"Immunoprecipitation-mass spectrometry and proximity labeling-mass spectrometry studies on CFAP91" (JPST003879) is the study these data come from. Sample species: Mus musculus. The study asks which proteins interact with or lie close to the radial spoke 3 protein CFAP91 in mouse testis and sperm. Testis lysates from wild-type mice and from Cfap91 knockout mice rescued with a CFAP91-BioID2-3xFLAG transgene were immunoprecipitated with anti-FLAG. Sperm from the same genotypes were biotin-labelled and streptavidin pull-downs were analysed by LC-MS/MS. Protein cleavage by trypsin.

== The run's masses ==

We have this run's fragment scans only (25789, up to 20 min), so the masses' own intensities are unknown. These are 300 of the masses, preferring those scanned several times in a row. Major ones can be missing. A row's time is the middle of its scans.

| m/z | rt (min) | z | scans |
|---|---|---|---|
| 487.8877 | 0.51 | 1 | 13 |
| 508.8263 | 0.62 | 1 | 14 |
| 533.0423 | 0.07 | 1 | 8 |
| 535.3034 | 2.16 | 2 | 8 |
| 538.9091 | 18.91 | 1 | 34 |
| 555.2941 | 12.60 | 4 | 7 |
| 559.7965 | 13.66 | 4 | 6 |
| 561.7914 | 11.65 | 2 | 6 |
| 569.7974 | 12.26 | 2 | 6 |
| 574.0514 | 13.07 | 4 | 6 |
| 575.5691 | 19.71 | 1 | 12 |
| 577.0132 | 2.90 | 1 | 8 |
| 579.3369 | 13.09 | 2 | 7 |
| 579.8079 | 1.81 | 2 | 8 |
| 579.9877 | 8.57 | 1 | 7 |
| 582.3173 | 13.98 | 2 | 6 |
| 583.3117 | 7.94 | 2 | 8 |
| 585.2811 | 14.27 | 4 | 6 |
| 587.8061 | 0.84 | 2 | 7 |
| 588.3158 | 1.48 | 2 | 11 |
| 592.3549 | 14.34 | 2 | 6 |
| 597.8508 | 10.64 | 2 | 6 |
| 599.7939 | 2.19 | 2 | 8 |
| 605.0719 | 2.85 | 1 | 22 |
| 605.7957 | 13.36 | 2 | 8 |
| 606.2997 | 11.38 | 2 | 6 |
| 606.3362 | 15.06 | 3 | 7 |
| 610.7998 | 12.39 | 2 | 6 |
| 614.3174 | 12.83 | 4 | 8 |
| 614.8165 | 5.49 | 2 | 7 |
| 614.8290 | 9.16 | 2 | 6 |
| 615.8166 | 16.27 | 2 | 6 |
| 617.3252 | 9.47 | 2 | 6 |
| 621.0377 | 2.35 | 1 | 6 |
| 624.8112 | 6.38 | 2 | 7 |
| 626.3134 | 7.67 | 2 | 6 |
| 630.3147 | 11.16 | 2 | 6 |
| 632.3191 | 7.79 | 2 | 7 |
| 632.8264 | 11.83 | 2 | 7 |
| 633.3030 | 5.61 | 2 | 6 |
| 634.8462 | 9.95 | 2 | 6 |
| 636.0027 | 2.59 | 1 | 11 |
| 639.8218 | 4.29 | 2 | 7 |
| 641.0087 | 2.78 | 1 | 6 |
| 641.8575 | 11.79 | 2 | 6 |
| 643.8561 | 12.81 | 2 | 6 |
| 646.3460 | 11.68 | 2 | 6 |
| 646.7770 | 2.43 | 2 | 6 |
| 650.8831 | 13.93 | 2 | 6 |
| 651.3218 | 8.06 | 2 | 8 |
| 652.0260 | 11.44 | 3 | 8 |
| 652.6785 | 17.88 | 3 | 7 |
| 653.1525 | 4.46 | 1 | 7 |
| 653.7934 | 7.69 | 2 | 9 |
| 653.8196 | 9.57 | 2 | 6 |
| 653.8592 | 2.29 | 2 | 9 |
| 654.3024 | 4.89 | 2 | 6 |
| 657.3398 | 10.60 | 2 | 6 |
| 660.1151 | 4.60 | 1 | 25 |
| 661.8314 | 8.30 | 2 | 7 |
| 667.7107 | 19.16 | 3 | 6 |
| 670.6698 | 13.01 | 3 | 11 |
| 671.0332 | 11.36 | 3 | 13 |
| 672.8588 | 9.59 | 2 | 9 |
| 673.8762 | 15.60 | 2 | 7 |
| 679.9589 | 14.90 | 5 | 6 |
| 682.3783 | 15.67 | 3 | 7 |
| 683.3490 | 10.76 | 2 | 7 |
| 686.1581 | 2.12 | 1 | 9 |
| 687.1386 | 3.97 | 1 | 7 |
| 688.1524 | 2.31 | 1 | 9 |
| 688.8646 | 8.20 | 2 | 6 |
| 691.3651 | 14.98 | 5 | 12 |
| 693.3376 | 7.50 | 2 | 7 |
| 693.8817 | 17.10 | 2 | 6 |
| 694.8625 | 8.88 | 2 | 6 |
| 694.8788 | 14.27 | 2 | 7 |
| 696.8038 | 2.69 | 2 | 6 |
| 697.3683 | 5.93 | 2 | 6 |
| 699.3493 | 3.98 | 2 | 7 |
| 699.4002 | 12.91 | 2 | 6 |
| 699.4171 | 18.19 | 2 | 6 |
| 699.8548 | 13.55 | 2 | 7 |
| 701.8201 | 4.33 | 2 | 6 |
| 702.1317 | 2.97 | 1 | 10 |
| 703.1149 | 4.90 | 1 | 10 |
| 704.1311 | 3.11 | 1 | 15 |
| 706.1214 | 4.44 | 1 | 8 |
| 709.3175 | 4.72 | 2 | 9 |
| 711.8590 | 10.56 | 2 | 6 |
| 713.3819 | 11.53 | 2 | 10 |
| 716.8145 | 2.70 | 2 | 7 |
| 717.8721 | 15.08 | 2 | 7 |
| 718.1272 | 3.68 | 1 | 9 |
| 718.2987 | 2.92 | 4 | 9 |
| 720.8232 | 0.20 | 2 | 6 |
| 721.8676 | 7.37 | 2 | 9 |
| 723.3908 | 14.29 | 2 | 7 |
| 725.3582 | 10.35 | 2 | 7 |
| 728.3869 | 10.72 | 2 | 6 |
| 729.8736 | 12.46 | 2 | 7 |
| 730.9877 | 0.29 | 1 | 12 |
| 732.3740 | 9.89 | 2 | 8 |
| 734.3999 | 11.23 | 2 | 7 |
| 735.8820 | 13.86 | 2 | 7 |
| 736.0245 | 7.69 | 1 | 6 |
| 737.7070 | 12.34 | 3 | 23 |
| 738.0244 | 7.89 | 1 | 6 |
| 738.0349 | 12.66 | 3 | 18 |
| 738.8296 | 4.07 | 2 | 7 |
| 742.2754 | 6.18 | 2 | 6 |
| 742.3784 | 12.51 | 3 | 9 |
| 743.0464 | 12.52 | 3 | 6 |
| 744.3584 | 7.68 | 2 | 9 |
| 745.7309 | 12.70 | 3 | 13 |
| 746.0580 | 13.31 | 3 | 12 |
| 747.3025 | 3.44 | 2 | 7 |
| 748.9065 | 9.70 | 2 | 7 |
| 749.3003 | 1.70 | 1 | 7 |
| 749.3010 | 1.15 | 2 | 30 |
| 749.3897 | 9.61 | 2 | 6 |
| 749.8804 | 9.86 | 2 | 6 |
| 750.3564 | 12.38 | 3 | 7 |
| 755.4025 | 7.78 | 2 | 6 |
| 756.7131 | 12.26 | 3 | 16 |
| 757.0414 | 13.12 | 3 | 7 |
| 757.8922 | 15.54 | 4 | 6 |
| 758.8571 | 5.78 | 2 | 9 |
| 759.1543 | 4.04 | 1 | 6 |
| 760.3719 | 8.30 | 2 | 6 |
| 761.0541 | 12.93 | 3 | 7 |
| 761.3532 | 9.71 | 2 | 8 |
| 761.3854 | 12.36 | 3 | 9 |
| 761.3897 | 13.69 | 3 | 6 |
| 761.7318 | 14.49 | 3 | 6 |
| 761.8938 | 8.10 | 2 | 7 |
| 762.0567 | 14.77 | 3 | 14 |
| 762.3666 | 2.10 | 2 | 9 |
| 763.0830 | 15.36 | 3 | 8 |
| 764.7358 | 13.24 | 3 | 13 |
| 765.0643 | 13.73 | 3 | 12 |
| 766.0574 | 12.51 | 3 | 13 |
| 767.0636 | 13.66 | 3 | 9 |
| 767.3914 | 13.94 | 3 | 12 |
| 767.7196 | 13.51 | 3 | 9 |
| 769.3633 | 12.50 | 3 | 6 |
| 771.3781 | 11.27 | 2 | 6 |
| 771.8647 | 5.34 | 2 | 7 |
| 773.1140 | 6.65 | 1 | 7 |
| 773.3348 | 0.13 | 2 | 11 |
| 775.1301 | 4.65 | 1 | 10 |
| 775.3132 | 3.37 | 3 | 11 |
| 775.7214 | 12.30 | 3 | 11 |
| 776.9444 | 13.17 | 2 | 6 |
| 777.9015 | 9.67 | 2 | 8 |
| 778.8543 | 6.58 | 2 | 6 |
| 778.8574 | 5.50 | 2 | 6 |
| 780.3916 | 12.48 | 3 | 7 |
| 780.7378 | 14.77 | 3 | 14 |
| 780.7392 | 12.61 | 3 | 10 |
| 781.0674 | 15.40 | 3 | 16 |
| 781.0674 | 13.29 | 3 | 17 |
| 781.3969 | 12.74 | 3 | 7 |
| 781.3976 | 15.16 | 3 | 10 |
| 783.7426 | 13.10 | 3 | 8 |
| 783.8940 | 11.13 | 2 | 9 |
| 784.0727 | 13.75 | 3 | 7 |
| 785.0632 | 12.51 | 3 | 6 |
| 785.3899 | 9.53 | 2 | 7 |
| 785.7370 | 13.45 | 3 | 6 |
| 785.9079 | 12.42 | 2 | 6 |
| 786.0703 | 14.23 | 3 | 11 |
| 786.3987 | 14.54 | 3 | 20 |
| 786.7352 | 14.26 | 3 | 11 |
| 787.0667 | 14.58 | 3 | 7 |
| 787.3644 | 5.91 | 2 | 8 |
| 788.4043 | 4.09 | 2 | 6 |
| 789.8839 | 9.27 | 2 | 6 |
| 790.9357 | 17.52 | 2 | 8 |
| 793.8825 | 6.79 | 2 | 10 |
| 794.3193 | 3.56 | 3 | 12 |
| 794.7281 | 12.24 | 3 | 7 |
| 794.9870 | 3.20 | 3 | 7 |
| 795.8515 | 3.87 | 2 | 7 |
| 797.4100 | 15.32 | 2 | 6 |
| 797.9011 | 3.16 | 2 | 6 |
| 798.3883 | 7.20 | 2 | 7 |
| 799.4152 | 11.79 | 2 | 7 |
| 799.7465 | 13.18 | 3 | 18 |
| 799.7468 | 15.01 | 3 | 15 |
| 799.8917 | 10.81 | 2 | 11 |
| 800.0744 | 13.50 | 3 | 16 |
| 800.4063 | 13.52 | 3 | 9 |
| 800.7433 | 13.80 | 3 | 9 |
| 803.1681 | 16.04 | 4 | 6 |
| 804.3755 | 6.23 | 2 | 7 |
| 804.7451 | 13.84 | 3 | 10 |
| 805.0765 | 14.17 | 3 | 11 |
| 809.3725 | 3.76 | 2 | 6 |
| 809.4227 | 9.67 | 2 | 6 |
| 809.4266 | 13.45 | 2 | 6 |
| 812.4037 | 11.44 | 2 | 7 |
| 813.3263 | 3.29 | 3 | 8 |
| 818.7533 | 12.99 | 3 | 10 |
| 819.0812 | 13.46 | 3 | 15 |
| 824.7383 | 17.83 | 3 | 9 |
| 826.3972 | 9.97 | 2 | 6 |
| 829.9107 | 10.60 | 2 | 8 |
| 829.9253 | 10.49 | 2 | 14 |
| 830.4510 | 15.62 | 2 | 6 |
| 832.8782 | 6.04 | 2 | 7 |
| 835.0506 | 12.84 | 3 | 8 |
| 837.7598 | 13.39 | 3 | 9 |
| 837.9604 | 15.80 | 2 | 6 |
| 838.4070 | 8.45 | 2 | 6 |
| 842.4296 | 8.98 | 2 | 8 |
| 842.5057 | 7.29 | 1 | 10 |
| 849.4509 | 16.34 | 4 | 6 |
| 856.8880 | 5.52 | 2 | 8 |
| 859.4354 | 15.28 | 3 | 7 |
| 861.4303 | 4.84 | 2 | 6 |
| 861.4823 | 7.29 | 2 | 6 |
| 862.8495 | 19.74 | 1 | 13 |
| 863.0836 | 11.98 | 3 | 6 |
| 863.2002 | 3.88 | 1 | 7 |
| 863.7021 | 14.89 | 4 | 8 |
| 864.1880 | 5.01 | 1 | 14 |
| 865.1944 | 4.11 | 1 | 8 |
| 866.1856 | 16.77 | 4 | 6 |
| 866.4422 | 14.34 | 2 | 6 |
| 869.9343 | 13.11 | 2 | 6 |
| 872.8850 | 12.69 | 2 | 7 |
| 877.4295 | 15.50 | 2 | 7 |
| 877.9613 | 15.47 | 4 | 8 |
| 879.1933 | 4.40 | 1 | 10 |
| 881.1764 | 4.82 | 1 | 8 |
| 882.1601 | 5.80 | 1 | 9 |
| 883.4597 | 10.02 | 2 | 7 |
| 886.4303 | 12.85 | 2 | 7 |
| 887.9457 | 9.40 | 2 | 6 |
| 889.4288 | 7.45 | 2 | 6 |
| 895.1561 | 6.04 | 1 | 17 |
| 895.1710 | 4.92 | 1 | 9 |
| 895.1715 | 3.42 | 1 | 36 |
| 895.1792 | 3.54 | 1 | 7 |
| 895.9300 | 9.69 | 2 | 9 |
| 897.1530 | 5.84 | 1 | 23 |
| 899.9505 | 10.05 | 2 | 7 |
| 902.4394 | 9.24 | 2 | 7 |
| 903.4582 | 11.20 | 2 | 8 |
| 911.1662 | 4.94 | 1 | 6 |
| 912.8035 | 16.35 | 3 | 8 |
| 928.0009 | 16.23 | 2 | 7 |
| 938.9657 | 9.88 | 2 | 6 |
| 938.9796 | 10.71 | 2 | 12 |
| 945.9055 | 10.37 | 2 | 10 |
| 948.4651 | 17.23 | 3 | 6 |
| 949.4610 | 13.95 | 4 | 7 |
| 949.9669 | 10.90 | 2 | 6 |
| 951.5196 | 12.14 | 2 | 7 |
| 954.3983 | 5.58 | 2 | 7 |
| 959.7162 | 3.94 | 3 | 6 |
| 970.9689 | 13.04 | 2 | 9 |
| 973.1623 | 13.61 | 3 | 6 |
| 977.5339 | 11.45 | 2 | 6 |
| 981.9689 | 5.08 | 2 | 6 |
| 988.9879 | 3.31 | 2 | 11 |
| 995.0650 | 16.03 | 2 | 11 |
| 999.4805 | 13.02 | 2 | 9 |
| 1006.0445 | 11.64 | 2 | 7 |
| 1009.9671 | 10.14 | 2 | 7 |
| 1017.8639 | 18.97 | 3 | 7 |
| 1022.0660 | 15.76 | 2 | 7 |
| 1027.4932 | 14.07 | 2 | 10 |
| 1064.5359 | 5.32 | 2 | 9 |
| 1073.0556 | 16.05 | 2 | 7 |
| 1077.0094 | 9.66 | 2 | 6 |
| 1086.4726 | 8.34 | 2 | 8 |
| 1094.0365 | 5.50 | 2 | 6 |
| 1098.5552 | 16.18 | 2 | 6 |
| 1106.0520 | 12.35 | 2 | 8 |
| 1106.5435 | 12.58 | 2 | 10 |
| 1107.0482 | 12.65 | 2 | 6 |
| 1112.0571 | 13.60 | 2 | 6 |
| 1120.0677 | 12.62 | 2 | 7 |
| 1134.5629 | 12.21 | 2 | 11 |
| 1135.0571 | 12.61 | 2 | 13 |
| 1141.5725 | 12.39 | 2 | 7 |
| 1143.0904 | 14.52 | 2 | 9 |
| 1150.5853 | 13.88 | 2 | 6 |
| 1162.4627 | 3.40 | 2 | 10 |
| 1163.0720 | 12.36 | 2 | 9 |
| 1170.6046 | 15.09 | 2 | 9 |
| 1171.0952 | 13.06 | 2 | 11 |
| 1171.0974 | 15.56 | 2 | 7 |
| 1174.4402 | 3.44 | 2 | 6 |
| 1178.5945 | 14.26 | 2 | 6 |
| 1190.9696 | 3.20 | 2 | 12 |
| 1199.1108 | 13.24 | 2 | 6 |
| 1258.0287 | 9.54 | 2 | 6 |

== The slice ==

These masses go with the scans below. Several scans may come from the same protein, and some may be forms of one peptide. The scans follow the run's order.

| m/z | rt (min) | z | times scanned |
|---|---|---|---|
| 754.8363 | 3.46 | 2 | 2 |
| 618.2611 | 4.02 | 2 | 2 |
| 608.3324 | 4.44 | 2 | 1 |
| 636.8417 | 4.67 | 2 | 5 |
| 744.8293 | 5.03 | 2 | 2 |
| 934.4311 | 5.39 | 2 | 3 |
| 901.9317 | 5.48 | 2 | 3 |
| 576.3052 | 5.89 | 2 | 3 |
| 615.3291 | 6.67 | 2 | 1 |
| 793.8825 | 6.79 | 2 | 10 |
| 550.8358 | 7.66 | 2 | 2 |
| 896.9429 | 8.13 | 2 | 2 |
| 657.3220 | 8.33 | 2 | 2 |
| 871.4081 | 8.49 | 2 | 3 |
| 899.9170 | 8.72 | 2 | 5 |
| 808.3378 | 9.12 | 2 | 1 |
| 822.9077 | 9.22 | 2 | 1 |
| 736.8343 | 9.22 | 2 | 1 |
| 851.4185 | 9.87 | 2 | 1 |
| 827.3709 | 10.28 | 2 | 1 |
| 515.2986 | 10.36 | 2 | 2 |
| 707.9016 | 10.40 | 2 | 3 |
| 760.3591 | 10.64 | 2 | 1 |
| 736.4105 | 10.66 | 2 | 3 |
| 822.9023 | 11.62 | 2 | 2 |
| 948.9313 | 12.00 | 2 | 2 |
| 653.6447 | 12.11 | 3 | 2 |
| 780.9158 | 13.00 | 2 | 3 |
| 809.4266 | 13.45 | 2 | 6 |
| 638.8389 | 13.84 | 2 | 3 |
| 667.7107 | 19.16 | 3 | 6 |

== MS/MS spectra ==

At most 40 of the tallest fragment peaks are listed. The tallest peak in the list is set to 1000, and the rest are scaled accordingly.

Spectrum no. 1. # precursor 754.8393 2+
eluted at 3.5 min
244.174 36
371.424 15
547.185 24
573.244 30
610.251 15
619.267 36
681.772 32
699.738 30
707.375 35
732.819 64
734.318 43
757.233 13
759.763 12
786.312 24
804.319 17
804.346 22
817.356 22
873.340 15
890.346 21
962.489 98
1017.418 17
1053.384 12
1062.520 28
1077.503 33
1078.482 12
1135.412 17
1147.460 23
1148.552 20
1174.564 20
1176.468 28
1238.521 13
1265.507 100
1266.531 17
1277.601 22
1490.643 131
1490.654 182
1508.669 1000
Call: C[+57.0215]AEADKESC[+57.0215]LTPK
Estimated probability: 99%
Fragment annotation:
962.489 y8
1077.503 y9
1148.552 y10
1277.601 y11
547.185 b5
804.319 b7
1265.507 b11
681.772 b12++
817.356 y7-NH3
786.312 b7-H2O
873.340 b8-H2O
1147.460 b10-NH3
1508.669 p

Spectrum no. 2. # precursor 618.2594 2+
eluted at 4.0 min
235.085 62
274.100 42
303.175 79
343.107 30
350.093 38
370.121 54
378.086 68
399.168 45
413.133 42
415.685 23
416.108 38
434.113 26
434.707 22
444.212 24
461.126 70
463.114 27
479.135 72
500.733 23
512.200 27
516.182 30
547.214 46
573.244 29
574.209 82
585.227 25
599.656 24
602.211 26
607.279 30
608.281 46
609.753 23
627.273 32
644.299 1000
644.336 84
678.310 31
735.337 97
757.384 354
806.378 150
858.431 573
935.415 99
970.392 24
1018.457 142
Call: [+57.0215]-C[+57.0215]C[+57.0215]TLPEDQR
Estimated probability: 90%
Fragment annotation:
303.175 y2
644.299 y5
757.384 y6
858.431 y7
1018.457 y8
378.086 b2
479.135 b3
627.273 y5-NH3
500.733 y8-H2O++
461.126 b3-H2O
574.209 b4-H2O
350.093 a2
609.753 p-NH3++

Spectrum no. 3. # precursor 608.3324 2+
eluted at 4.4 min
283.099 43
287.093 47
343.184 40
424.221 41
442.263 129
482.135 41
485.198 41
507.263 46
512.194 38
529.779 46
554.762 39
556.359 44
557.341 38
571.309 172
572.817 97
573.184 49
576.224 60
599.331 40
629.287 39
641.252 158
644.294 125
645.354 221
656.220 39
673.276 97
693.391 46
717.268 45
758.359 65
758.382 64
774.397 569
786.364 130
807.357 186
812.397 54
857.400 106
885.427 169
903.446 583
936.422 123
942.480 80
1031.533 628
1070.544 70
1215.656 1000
Call: ALKEEGNDLVK
Estimated probability: 99%
Fragment annotation:
645.354 y6
774.397 y7
903.446 y8
1031.533 y9
572.817 y10++
442.263 b4
571.309 b5
857.400 b8
885.427 y8-H2O
507.263 y9-H2O++
599.331 p-H2O++
1215.656 p

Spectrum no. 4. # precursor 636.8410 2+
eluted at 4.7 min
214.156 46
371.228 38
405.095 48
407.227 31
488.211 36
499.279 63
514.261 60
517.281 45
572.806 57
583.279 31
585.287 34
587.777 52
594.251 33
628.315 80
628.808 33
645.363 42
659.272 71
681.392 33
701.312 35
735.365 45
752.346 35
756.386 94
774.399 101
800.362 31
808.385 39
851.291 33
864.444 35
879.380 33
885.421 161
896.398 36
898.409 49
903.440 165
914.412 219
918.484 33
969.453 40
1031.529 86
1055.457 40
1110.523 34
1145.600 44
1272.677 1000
Compared with scan 3, the neutral mass is about 57.02 Da heavier. The peaks in common include that scan's y6, y7, y8, y9 and y10++. Moved by the same mass: scan 3's b4 to 499.279, b8 to 914.412.
Call: [+57.0215]-ALKEEGNDLVK
Estimated probability: 90%
Fragment annotation:
645.363 y6
774.399 y7
903.440 y8
1031.529 y9
572.806 y10++
499.279 b4
914.412 b8
514.261 b9++
756.386 y7-H2O
885.421 y8-H2O
896.398 b8-H2O
214.156 a2
1272.677 p
371.228 internal LKE

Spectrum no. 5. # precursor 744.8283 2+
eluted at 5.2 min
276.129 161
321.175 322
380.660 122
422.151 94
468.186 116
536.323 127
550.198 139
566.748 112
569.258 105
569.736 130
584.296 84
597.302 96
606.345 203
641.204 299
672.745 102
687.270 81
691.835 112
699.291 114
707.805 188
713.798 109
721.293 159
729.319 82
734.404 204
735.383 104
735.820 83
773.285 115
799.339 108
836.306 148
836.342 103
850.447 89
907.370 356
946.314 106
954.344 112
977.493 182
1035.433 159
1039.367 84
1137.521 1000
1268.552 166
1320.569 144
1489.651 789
Call: [+57.0215]-YMC[+57.0215]ENQATISSK
Estimated probability: 85%
Alternative assignments: another sequence or form - 15%
Fragment annotation:
321.175 y3
606.345 y6
734.404 y7
977.493 y9
1137.521 y10
569.258 y10++
1268.552 y11
641.204 b4
954.344 b7
735.820 p-H2O++

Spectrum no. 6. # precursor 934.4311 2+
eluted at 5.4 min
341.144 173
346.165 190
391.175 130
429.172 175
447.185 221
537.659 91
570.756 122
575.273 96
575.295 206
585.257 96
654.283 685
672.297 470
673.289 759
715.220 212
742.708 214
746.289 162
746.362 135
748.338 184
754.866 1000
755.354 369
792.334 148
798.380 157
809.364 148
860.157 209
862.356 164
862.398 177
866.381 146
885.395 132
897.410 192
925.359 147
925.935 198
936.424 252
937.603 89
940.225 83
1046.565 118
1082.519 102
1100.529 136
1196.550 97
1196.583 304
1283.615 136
Call: GSQSPQSPPGAQGNWNQK
Estimated probability: 90%
Fragment annotation:
575.295 y4
746.362 y6
1196.583 y11
1283.615 y12
754.866 y14++
798.380 y15++
585.257 b6
672.297 b7
897.410 y17-NH3++
654.283 b7-H2O
925.935 p-NH3++

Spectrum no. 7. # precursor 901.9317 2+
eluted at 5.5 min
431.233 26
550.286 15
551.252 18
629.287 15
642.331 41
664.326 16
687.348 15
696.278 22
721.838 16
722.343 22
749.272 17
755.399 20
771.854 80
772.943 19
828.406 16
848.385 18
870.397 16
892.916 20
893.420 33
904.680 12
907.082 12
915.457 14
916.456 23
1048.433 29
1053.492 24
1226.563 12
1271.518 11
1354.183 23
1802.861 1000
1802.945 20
Call: FITSQSSHC[+57.0215]LQNQPR
Estimated probability: 99%
Fragment annotation:
642.331 y5
915.457 y7
1226.563 y10
771.854 y13++
828.406 y14++
664.326 b6
1048.433 b9
431.233 b4-H2O
870.397 b8-H2O
892.916 p-H2O++
893.420 p-NH3++
1802.861 p

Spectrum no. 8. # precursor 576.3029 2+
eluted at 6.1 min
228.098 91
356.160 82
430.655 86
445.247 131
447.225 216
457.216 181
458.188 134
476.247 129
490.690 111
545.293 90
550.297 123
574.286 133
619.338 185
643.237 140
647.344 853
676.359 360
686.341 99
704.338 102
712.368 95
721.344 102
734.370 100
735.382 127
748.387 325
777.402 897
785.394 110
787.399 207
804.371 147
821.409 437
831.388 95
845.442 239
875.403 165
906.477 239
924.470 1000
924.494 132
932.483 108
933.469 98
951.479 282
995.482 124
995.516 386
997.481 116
Call: [+57.0215]-VAFTGSTQVGK
Estimated probability: 85%
Alternative assignments: another sequence or form - 15%
Fragment annotation:
619.338 y6
676.359 y7
777.402 y8
924.470 y9
995.516 y10
476.247 b4
721.344 b7
906.477 y9-H2O
831.388 b8-H2O

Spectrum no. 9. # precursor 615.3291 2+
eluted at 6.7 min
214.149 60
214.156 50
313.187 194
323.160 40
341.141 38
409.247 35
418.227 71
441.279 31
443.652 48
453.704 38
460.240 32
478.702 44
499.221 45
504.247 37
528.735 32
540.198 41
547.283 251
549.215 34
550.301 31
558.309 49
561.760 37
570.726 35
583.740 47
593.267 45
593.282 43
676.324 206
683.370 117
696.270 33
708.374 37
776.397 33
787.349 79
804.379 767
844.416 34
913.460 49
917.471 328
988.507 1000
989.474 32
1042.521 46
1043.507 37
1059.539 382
Call: [+57.0215]-LAAIQESGVER
Estimated probability: 85%
Alternative assignments: another sequence or form - 15%
Fragment annotation:
547.283 y5
676.324 y6
804.379 y7
917.471 y8
988.507 y9
1059.539 y10
313.187 b3
683.370 b6
787.349 y7-NH3
1042.521 y10-NH3
214.156 a2

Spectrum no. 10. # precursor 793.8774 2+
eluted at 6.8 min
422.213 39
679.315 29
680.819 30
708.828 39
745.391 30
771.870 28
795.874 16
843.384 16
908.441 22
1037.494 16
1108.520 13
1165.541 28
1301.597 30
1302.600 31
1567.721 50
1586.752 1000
Call: [+57.0215]-IGGHGAEYGAEALER
Estimated probability: 70%
Alternative assignments: another sequence or form - 30%
Fragment annotation:
745.391 y7
908.441 y8
1037.494 y9
1108.520 y10
1165.541 y11
1302.600 y12
708.828 y14++
422.213 b4
679.315 b7
1586.752 p

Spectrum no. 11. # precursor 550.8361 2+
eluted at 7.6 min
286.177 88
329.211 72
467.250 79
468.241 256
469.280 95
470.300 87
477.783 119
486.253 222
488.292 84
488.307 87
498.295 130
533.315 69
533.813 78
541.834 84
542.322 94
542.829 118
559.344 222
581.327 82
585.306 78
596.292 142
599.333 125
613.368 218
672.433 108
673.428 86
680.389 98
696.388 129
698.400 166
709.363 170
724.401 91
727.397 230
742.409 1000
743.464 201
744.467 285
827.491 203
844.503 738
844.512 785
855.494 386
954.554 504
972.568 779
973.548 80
Call: KQTALAELVK
Estimated probability: 99%
Fragment annotation:
488.307 y4
559.344 y5
672.433 y6
743.464 y7
844.512 y8
972.568 y9
542.322 b5
613.368 b6
742.409 b7
855.494 b8
954.554 b9
477.783 b9++
470.300 y4-H2O
827.491 y8-NH3
724.401 b7-H2O
541.834 p-H2O++
286.177 internal TAL

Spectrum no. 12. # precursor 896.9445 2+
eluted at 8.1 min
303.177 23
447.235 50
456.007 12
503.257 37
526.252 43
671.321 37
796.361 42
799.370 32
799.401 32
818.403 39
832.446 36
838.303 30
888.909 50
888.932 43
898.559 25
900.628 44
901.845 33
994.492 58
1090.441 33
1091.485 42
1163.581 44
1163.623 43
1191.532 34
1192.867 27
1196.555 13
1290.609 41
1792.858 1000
Call: GAVQFVTQYQHSSGQR
Estimated probability: 90%
Fragment annotation:
303.177 y2
447.235 y4
671.321 y6
799.370 y7
1191.532 y10
1290.609 y11
503.257 b5
994.492 b9
1792.858 p

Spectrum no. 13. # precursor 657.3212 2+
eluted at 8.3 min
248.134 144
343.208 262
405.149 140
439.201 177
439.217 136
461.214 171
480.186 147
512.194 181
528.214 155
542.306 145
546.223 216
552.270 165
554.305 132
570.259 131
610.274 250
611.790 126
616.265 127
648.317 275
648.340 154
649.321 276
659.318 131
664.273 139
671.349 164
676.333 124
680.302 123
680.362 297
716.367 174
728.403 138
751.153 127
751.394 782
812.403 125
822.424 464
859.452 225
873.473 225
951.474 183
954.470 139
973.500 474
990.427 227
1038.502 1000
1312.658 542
Call: QFSEAAQLYEK
Estimated probability: 99%
Fragment annotation:
439.217 y3
680.362 y5
751.394 y6
822.424 y7
951.474 y8
1038.502 b9
546.223 b5-NH3
616.265 b6-H2O
648.317 p-H2O++

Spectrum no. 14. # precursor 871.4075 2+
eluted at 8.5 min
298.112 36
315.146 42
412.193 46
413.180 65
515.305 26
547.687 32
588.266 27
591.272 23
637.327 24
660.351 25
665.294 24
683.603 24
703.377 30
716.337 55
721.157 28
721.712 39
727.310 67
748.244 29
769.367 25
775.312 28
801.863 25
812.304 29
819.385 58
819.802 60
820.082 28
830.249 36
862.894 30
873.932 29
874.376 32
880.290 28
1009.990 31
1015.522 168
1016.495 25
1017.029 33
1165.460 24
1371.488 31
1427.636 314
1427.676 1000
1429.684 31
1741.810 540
Call: WQPGEEPAGSVVQDSR
Estimated probability: 90%
Fragment annotation:
703.377 y6
1015.522 y10
1427.676 y14
315.146 b2
727.310 b6
769.367 y15-H2O++
862.894 p-NH3++

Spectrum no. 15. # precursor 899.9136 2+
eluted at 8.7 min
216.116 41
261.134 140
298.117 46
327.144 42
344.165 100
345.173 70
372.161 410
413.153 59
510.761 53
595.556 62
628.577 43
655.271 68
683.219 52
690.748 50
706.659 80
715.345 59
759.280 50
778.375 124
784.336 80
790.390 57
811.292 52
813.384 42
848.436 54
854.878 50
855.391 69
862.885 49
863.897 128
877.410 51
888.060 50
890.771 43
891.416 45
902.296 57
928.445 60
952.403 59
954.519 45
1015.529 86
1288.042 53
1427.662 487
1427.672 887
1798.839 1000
Call: no peptide assigned

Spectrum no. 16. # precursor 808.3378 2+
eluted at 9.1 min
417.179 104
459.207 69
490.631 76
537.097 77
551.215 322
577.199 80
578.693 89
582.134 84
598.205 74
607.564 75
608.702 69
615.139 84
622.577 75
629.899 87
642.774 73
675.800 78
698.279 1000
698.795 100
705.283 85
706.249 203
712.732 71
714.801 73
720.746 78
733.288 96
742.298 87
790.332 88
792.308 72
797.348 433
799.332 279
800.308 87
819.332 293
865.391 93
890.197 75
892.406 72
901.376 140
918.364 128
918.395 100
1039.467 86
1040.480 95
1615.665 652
Call: [+57.0215]-GSNTC[+57.0215]ELVFEDC[+57.0215]K
Estimated probability: 70%
Alternative assignments: another sequence or form - 30%
Fragment annotation:
551.215 y4
698.279 y5
797.348 y6
1039.467 y8
417.179 b4
577.199 b5
706.249 b6
819.332 b7
918.395 b8
892.406 y7-H2O
698.795 y11-H2O++
901.376 b8-NH3
799.332 p-H2O++
1615.665 p

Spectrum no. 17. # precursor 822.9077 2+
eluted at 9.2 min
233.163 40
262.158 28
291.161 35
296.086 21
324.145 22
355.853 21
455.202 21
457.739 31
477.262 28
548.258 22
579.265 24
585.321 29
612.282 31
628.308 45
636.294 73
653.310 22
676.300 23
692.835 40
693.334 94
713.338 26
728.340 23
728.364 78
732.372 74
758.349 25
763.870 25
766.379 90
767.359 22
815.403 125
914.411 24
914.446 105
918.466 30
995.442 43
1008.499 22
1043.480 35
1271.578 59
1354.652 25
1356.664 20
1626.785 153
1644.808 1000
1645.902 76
Call: IFINNEWHNSVSGK
Estimated probability: 99%
Fragment annotation:
291.161 y3
477.262 y5
728.364 y7
914.446 y8
1043.480 y9
579.265 y10++
1271.578 y11
636.294 y11++
692.835 y12++
766.379 y13++
628.308 b10++
1354.652 b11
233.163 a2
1644.808 p

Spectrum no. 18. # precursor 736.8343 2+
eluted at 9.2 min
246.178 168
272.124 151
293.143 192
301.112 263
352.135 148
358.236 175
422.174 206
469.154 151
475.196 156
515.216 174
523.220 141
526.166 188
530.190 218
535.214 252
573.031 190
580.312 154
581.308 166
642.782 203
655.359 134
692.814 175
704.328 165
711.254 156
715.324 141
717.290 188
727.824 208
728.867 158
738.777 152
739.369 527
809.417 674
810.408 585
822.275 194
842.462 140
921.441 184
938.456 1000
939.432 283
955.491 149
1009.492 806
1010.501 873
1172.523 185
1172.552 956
Call: N[+0.9840]GQYAEASALYER
Estimated probability: 75%
Alternative assignments: NGQ[+0.9840]YAEASALYER - 10%; another sequence or form - 15%
Fragment annotation (first sequence):
580.312 y4
809.417 y7
938.456 y8
1009.492 y9
1172.552 y10
301.112 b3
535.214 b5
921.441 y8-NH3
717.290 b7-H2O
727.824 p-H2O++
272.124 internal AEA
1010.501 y9 isotope

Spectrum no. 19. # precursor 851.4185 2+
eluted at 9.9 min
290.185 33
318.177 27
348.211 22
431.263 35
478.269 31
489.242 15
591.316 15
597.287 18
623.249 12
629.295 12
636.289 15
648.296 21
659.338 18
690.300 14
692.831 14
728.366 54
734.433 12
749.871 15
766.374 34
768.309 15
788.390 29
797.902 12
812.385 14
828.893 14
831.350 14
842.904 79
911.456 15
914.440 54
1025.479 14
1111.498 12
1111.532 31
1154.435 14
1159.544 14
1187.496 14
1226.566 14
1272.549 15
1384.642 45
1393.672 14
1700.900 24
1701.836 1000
Compared with scan 17, this peptide measures about 57.02 Da heavier. Shared peaks include scan 17's y7, y8, y11++, y12++ and y13++.
Call: [+57.0215]-IFINNEWHNSVSGK
Estimated probability: 85%
Alternative assignments: another sequence or form - 15%
Fragment annotation:
591.316 y6
728.366 y7
914.440 y8
636.289 y11++
1384.642 y12
692.831 y12++
766.374 y13++
318.177 b2
431.263 b3
659.338 b5
788.390 b6
1111.532 b8
749.871 b12++
1025.479 y9-H2O
648.296 b10-NH3++
1393.672 b11-H2O
290.185 a2
842.904 p-NH3++
1701.836 p
489.242 internal FINN

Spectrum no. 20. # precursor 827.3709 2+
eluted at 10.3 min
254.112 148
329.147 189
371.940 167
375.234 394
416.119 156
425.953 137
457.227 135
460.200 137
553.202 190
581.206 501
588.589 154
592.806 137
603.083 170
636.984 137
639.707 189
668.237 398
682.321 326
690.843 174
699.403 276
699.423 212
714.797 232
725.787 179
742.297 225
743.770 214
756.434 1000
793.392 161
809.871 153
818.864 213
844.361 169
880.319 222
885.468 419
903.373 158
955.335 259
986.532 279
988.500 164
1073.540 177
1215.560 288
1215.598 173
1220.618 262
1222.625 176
Call: [+57.0215]-DTC[+57.0215]FSTEGPNLVTR
Estimated probability: 35%
Alternative assignments: another sequence or form - 65%
Fragment annotation:
375.234 y3
699.423 y6
756.434 y7
885.468 y8
986.532 y9
1073.540 y10
1220.618 y11
690.843 y12++
581.206 b4
668.237 b5
955.335 b8
682.321 y12-NH3++
416.119 b3-H2O
880.319 b7-H2O
553.202 a4
818.864 p-NH3++

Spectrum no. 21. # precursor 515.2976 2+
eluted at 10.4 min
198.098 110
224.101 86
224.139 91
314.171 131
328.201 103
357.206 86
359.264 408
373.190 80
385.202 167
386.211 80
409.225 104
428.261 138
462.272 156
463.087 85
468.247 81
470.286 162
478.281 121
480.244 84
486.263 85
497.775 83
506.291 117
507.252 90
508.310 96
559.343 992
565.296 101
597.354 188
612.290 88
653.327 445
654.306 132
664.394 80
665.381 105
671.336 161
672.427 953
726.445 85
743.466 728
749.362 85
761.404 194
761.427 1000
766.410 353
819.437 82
Relative to scan 11, this peptide measures about 71.08 Da lighter. The peaks in common include scan 11's y5, y6 and y7. Shifted by that mass: that scan's b7 to 671.336 (b6 here).
Call: [+57.0215]-QTALAELVK
Estimated probability: 50%
Alternative assignments: another sequence or form - 50%
Fragment annotation:
359.264 y3
559.343 y5
672.427 y6
743.466 y7
671.336 b6
328.201 y6-NH3++
726.445 y7-NH3
653.327 b6-H2O
654.306 b6-NH3
766.410 b7-H2O
506.291 p-H2O++
314.171 internal LAE

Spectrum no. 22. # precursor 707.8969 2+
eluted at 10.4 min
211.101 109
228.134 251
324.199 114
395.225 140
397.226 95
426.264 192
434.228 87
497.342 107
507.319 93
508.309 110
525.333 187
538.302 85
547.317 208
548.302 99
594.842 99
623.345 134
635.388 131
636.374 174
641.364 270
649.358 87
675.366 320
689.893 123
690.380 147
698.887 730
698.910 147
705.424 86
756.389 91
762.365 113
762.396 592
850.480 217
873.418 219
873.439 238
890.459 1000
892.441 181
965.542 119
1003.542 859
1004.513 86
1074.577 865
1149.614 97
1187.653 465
Call: QVLALQSQLADTK
Estimated probability: 99%
Fragment annotation:
434.228 y4
547.317 y5
675.366 y6
762.396 y7
890.459 y8
1003.542 y9
1074.577 y10
1187.653 y11
228.134 b2
525.333 b5
873.439 y8-NH3
395.225 b4-NH3
507.319 b5-H2O
508.309 b5-NH3
635.388 b6-H2O
636.374 b6-NH3
850.480 b8-H2O
1149.614 b11-H2O
497.342 a5
698.887 p-H2O++

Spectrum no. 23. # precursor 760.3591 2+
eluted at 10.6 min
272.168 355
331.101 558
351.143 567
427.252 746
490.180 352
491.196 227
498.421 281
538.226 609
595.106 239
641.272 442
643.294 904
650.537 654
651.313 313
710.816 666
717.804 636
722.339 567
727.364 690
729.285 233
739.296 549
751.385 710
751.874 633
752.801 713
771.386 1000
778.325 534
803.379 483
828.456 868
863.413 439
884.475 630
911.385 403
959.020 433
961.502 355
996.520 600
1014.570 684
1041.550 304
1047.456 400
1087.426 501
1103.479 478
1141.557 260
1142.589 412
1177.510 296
Call: no confident match

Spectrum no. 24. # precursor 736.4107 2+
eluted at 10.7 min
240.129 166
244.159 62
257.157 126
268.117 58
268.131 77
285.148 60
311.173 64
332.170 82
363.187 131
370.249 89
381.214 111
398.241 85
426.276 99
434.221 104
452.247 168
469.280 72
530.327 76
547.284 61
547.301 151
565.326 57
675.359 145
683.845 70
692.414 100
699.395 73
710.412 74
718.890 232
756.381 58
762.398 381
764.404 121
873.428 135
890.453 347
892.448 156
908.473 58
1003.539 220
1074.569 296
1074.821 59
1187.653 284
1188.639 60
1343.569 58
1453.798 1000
Call: [+57.0215]-QVLALQSQLADTK
Estimated probability: 35%
Alternative assignments: another sequence or form - 65%
Fragment annotation:
363.187 y3
434.221 y4
547.301 y5
675.359 y6
762.398 y7
890.453 y8
1003.539 y9
1074.569 y10
1187.653 y11
398.241 b3
469.280 b4
710.412 b6
873.428 y8-NH3
268.131 b2-NH3
381.214 b3-NH3
452.247 b4-NH3
565.326 b5-NH3
692.414 b6-H2O
908.473 b8-NH3
257.157 a2
370.249 a3

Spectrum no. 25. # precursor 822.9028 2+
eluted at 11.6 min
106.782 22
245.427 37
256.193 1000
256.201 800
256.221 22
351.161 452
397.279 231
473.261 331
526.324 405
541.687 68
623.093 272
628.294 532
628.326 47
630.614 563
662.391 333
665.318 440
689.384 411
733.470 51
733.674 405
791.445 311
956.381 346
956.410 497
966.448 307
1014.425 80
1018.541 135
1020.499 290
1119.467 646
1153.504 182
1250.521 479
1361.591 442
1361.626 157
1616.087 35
Call: [+57.0215]-LLLEYTETGYEEK
Estimated probability: 40%
Alternative assignments: another sequence or form - 60%
Fragment annotation:
956.410 y8
1119.467 y9
1361.626 y11
397.279 b3
526.324 b4
689.384 b5
256.201 a2

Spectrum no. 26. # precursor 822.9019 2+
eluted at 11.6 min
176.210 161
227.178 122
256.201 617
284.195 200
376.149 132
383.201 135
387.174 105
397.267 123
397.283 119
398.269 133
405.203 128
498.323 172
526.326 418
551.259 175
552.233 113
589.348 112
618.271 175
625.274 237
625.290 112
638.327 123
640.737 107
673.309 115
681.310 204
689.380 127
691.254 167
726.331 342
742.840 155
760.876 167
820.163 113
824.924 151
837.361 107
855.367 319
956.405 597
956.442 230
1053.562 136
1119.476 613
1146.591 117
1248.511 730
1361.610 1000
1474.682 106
Call: [+57.0215]-LLLEYTETGYEEK
Estimated probability: 85%
Alternative assignments: another sequence or form - 15%
Fragment annotation:
405.203 y3
625.290 y5
726.331 y6
855.367 y7
956.405 y8
1119.476 y9
1248.511 y10
1361.610 y11
681.310 y11++
1474.682 y12
284.195 b2
397.283 b3
526.326 b4
689.380 b5
837.361 y7-H2O
256.201 a2
498.323 a4

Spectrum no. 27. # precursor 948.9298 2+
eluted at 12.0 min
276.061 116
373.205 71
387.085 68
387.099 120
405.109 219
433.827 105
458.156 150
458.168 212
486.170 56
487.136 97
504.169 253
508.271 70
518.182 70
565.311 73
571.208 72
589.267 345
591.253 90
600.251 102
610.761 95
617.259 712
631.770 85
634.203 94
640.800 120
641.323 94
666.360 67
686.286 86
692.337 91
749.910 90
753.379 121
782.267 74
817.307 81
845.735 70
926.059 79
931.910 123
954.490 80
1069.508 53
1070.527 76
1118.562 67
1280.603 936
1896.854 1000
Call: EC[+57.0215]DVLPDDTVSTLYNR
Estimated probability: 90%
Fragment annotation:
565.311 y4
666.360 y5
753.379 y6
1280.603 y11
640.800 y11++
405.109 b3
504.169 b4
617.259 b5
387.099 b3-H2O
486.170 b4-H2O
589.267 a5
1896.854 p
276.061 internal C[+57.0215]D

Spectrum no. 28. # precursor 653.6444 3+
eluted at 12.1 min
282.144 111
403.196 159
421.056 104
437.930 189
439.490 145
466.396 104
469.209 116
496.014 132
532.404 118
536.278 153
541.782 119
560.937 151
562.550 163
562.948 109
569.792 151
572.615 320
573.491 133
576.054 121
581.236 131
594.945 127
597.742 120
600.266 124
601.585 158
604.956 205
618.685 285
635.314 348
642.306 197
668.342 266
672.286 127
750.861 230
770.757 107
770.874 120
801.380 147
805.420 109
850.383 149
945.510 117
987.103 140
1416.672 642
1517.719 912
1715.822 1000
Call: ENPTTFMGHYLH[+57.0215]EVAR
Estimated probability: 25%
Alternative assignments: ENPTTFMGHYLHE[+57.0215]VAR - 10%; another sequence or form - 65%
Fragment annotation (first sequence):
668.342 y5
569.792 y9++
635.314 y10++
1416.672 y11
1517.719 y12
1715.822 y14
572.615 y14+++
801.380 y13-NH3++
581.236 b10-NH3++
536.278 internal LH[+57.0215]EV

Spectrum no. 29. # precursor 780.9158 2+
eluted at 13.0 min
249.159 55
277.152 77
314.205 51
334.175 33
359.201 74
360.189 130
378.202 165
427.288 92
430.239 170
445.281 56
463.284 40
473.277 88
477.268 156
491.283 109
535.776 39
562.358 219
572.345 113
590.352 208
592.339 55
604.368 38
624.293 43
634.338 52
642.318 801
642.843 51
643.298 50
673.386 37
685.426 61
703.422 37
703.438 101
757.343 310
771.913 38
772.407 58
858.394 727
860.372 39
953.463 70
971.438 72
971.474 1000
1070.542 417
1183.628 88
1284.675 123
Call: LYTLVLTDPDAPSR
Estimated probability: 99%
Fragment annotation:
359.201 y3
430.239 y4
642.318 y6
757.343 y7
858.394 y8
971.474 y9
1070.542 y10
535.776 y10++
1183.628 y11
1284.675 y12
642.843 y12++
277.152 b2
378.202 b3
491.283 b4
590.352 b5
703.438 b6
953.463 y9-H2O
360.189 b3-H2O
473.277 b4-H2O
572.345 b5-H2O
685.426 b6-H2O
249.159 a2
562.358 a5
771.913 p-H2O++
772.407 p-NH3++
314.205 internal TLV
427.288 internal TLVL
477.268 internal YTLV

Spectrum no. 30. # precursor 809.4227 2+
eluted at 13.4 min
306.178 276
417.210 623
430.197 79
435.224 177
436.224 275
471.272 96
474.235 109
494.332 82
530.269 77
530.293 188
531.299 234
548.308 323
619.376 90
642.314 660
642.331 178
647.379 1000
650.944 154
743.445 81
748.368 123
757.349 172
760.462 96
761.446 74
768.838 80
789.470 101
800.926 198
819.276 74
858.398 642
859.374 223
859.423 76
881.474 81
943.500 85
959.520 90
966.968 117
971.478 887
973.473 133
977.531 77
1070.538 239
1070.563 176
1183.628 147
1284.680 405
Compared with scan 29, this peptide measures about 57.01 Da heavier. Recurring here: that scan's y6, y7, y8, y9, y10, y11 and y12. Shifted by that mass: that scan's b3 to 435.224, b4 to 548.308, b5 to 647.379, b6 to 760.462.
Call: [+57.0215]-LYTLVLTDPDAPSR
Estimated probability: 70%
Alternative assignments: another sequence or form - 30%
Fragment annotation:
642.314 y6
757.349 y7
858.398 y8
971.478 y9
1070.538 y10
1183.628 y11
1284.680 y12
435.224 b3
548.308 b4
647.379 b5
760.462 b6
417.210 b3-H2O
530.293 b4-H2O
306.178 a2

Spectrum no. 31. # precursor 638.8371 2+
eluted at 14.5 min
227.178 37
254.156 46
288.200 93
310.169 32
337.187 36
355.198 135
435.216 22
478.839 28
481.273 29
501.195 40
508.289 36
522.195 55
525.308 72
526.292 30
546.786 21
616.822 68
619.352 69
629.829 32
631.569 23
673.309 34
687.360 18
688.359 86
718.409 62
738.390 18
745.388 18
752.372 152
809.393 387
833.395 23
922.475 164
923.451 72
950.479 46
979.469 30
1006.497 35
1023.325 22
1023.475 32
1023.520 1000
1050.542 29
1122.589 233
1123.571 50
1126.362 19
Call: [+57.0215]-PVTLGYWDIR
Estimated probability: 85%
Alternative assignments: another sequence or form - 15%
Fragment annotation:
288.200 y2
752.372 y5
809.393 y6
922.475 y7
1023.520 y8
1122.589 y9
355.198 b3
525.308 b5
688.359 b6
1006.497 y8-NH3
337.187 b3-H2O
629.829 p-H2O++
522.195 internal GYWD

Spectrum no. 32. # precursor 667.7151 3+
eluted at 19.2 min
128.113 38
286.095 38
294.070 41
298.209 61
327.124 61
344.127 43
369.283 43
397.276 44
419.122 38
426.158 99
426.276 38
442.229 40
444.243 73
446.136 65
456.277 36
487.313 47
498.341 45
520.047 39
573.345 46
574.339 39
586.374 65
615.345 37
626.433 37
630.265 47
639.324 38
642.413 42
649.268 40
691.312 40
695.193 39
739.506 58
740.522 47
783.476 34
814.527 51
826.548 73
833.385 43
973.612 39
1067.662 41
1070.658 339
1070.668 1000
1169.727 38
Call: DC[+57.0215]TSALALVPFSIKPLLR
Estimated probability: 90%
Fragment annotation:
498.341 y4
626.433 y5
739.506 y6
826.548 y7
973.612 y8
487.313 y8++
1070.668 y9
1169.727 y10
446.136 b4-H2O
630.265 b6-H2O
298.209 internal LAL
397.276 internal LALV

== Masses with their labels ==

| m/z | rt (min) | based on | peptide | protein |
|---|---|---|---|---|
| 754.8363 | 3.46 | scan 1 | C[+57.0215]AEADKESC[+57.0215]LTPK | Alb |
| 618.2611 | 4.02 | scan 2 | [+57.0215]-C[+57.0215]C[+57.0215]TLPEDQR | Alb |
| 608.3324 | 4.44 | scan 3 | ALKEEGNDLVK | Tomm34 |
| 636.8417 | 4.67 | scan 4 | [+57.0215]-ALKEEGNDLVK | Tomm34 |
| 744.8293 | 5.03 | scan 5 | [+57.0215]-YMC[+57.0215]ENQATISSK | Alb |
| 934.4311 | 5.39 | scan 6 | GSQSPQSPPGAQGNWNQK | Smcp |
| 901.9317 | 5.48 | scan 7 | FITSQSSHC[+57.0215]LQNQPR | Adam2 |
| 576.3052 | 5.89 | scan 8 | [+57.0215]-VAFTGSTQVGK | Aldh1a1 |
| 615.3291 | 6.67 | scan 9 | [+57.0215]-LAAIQESGVER | Psmb6 |
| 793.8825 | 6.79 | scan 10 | [+57.0215]-IGGHGAEYGAEALER (uncertain) | Hba (or a close relative), if the peptide is right |
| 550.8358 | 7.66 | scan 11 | KQTALAELVK | Alb |
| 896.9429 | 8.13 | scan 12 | GAVQFVTQYQHSSGQR | Sec23a |
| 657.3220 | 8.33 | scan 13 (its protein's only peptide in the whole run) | QFSEAAQLYEK | Wdr19 (rests on one peptide) |
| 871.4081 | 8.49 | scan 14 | WQPGEEPAGSVVQDSR | Uchl5 |
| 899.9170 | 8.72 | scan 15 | unassigned | - |
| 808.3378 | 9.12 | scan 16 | [+57.0215]-GSNTC[+57.0215]ELVFEDC[+57.0215]K (uncertain) | Ivd, if the peptide is right |
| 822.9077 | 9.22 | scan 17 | IFINNEWHNSVSGK | Aldh1a1 |
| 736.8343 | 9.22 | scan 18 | N[+0.9840]GQYAEASALYER (site uncertain) | a variant or close relative of Tomm34 |
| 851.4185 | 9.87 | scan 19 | [+57.0215]-IFINNEWHNSVSGK | Aldh1a1 |
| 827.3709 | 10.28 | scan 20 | [+57.0215]-DTC[+57.0215]FSTEGPNLVTR (only a guess) | Alb, if the peptide is right |
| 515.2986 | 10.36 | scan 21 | [+57.0215]-QTALAELVK (uncertain) | Alb, if the peptide is right |
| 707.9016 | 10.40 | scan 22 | QVLALQSQLADTK | Myh10 |
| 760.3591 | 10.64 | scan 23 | unassigned | - |
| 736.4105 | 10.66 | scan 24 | [+57.0215]-QVLALQSQLADTK (only a guess) | Myh10, if the peptide is right |
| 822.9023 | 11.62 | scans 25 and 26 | [+57.0215]-LLLEYTETGYEEK | Gstm6 |
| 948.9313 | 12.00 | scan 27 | EC[+57.0215]DVLPDDTVSTLYNR | Aldh1l1 |
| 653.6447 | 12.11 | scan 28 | ENPTTFMGHYLH[+57.0215]EVAR (only a guess) | Alb, if the peptide is right |
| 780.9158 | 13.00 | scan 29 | LYTLVLTDPDAPSR | Pebp1 |
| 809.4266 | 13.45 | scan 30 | [+57.0215]-LYTLVLTDPDAPSR (uncertain) | Pebp1, if the peptide is right |
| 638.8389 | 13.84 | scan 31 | [+57.0215]-PVTLGYWDIR | Gstm6 |
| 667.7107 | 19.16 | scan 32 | DC[+57.0215]TSALALVPFSIKPLLR | Tomm34 |

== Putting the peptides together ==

- Scans 1, 2, 5 and 11: 4 peptides of Albumin (Alb, P07724). These scans cover residues 193-205, 287-298, 461-469 and 549-558 of its 608 residues. Scans 20, 21 and 28 may belong here too.
- Scans 3, 4, 18 and 32: 3 peptides of Mitochondrial import receptor subunit TOM34 (Tomm34, Q9CYG7) or of its close relatives.
- Scans 8, 17 and 19: 2 peptides of Aldehyde dehydrogenase 1A1 (Aldh1a1, P24549). These scans cover residues 23-36 and 242-252 of its 501 residues.
- Scans 26 and 31: 2 peptides of Glutathione S-transferase Mu 6 (Gstm6, O35660). These scans cover residues 2-11 and 19-31 of its 218 residues. Scan 25 may belong here too.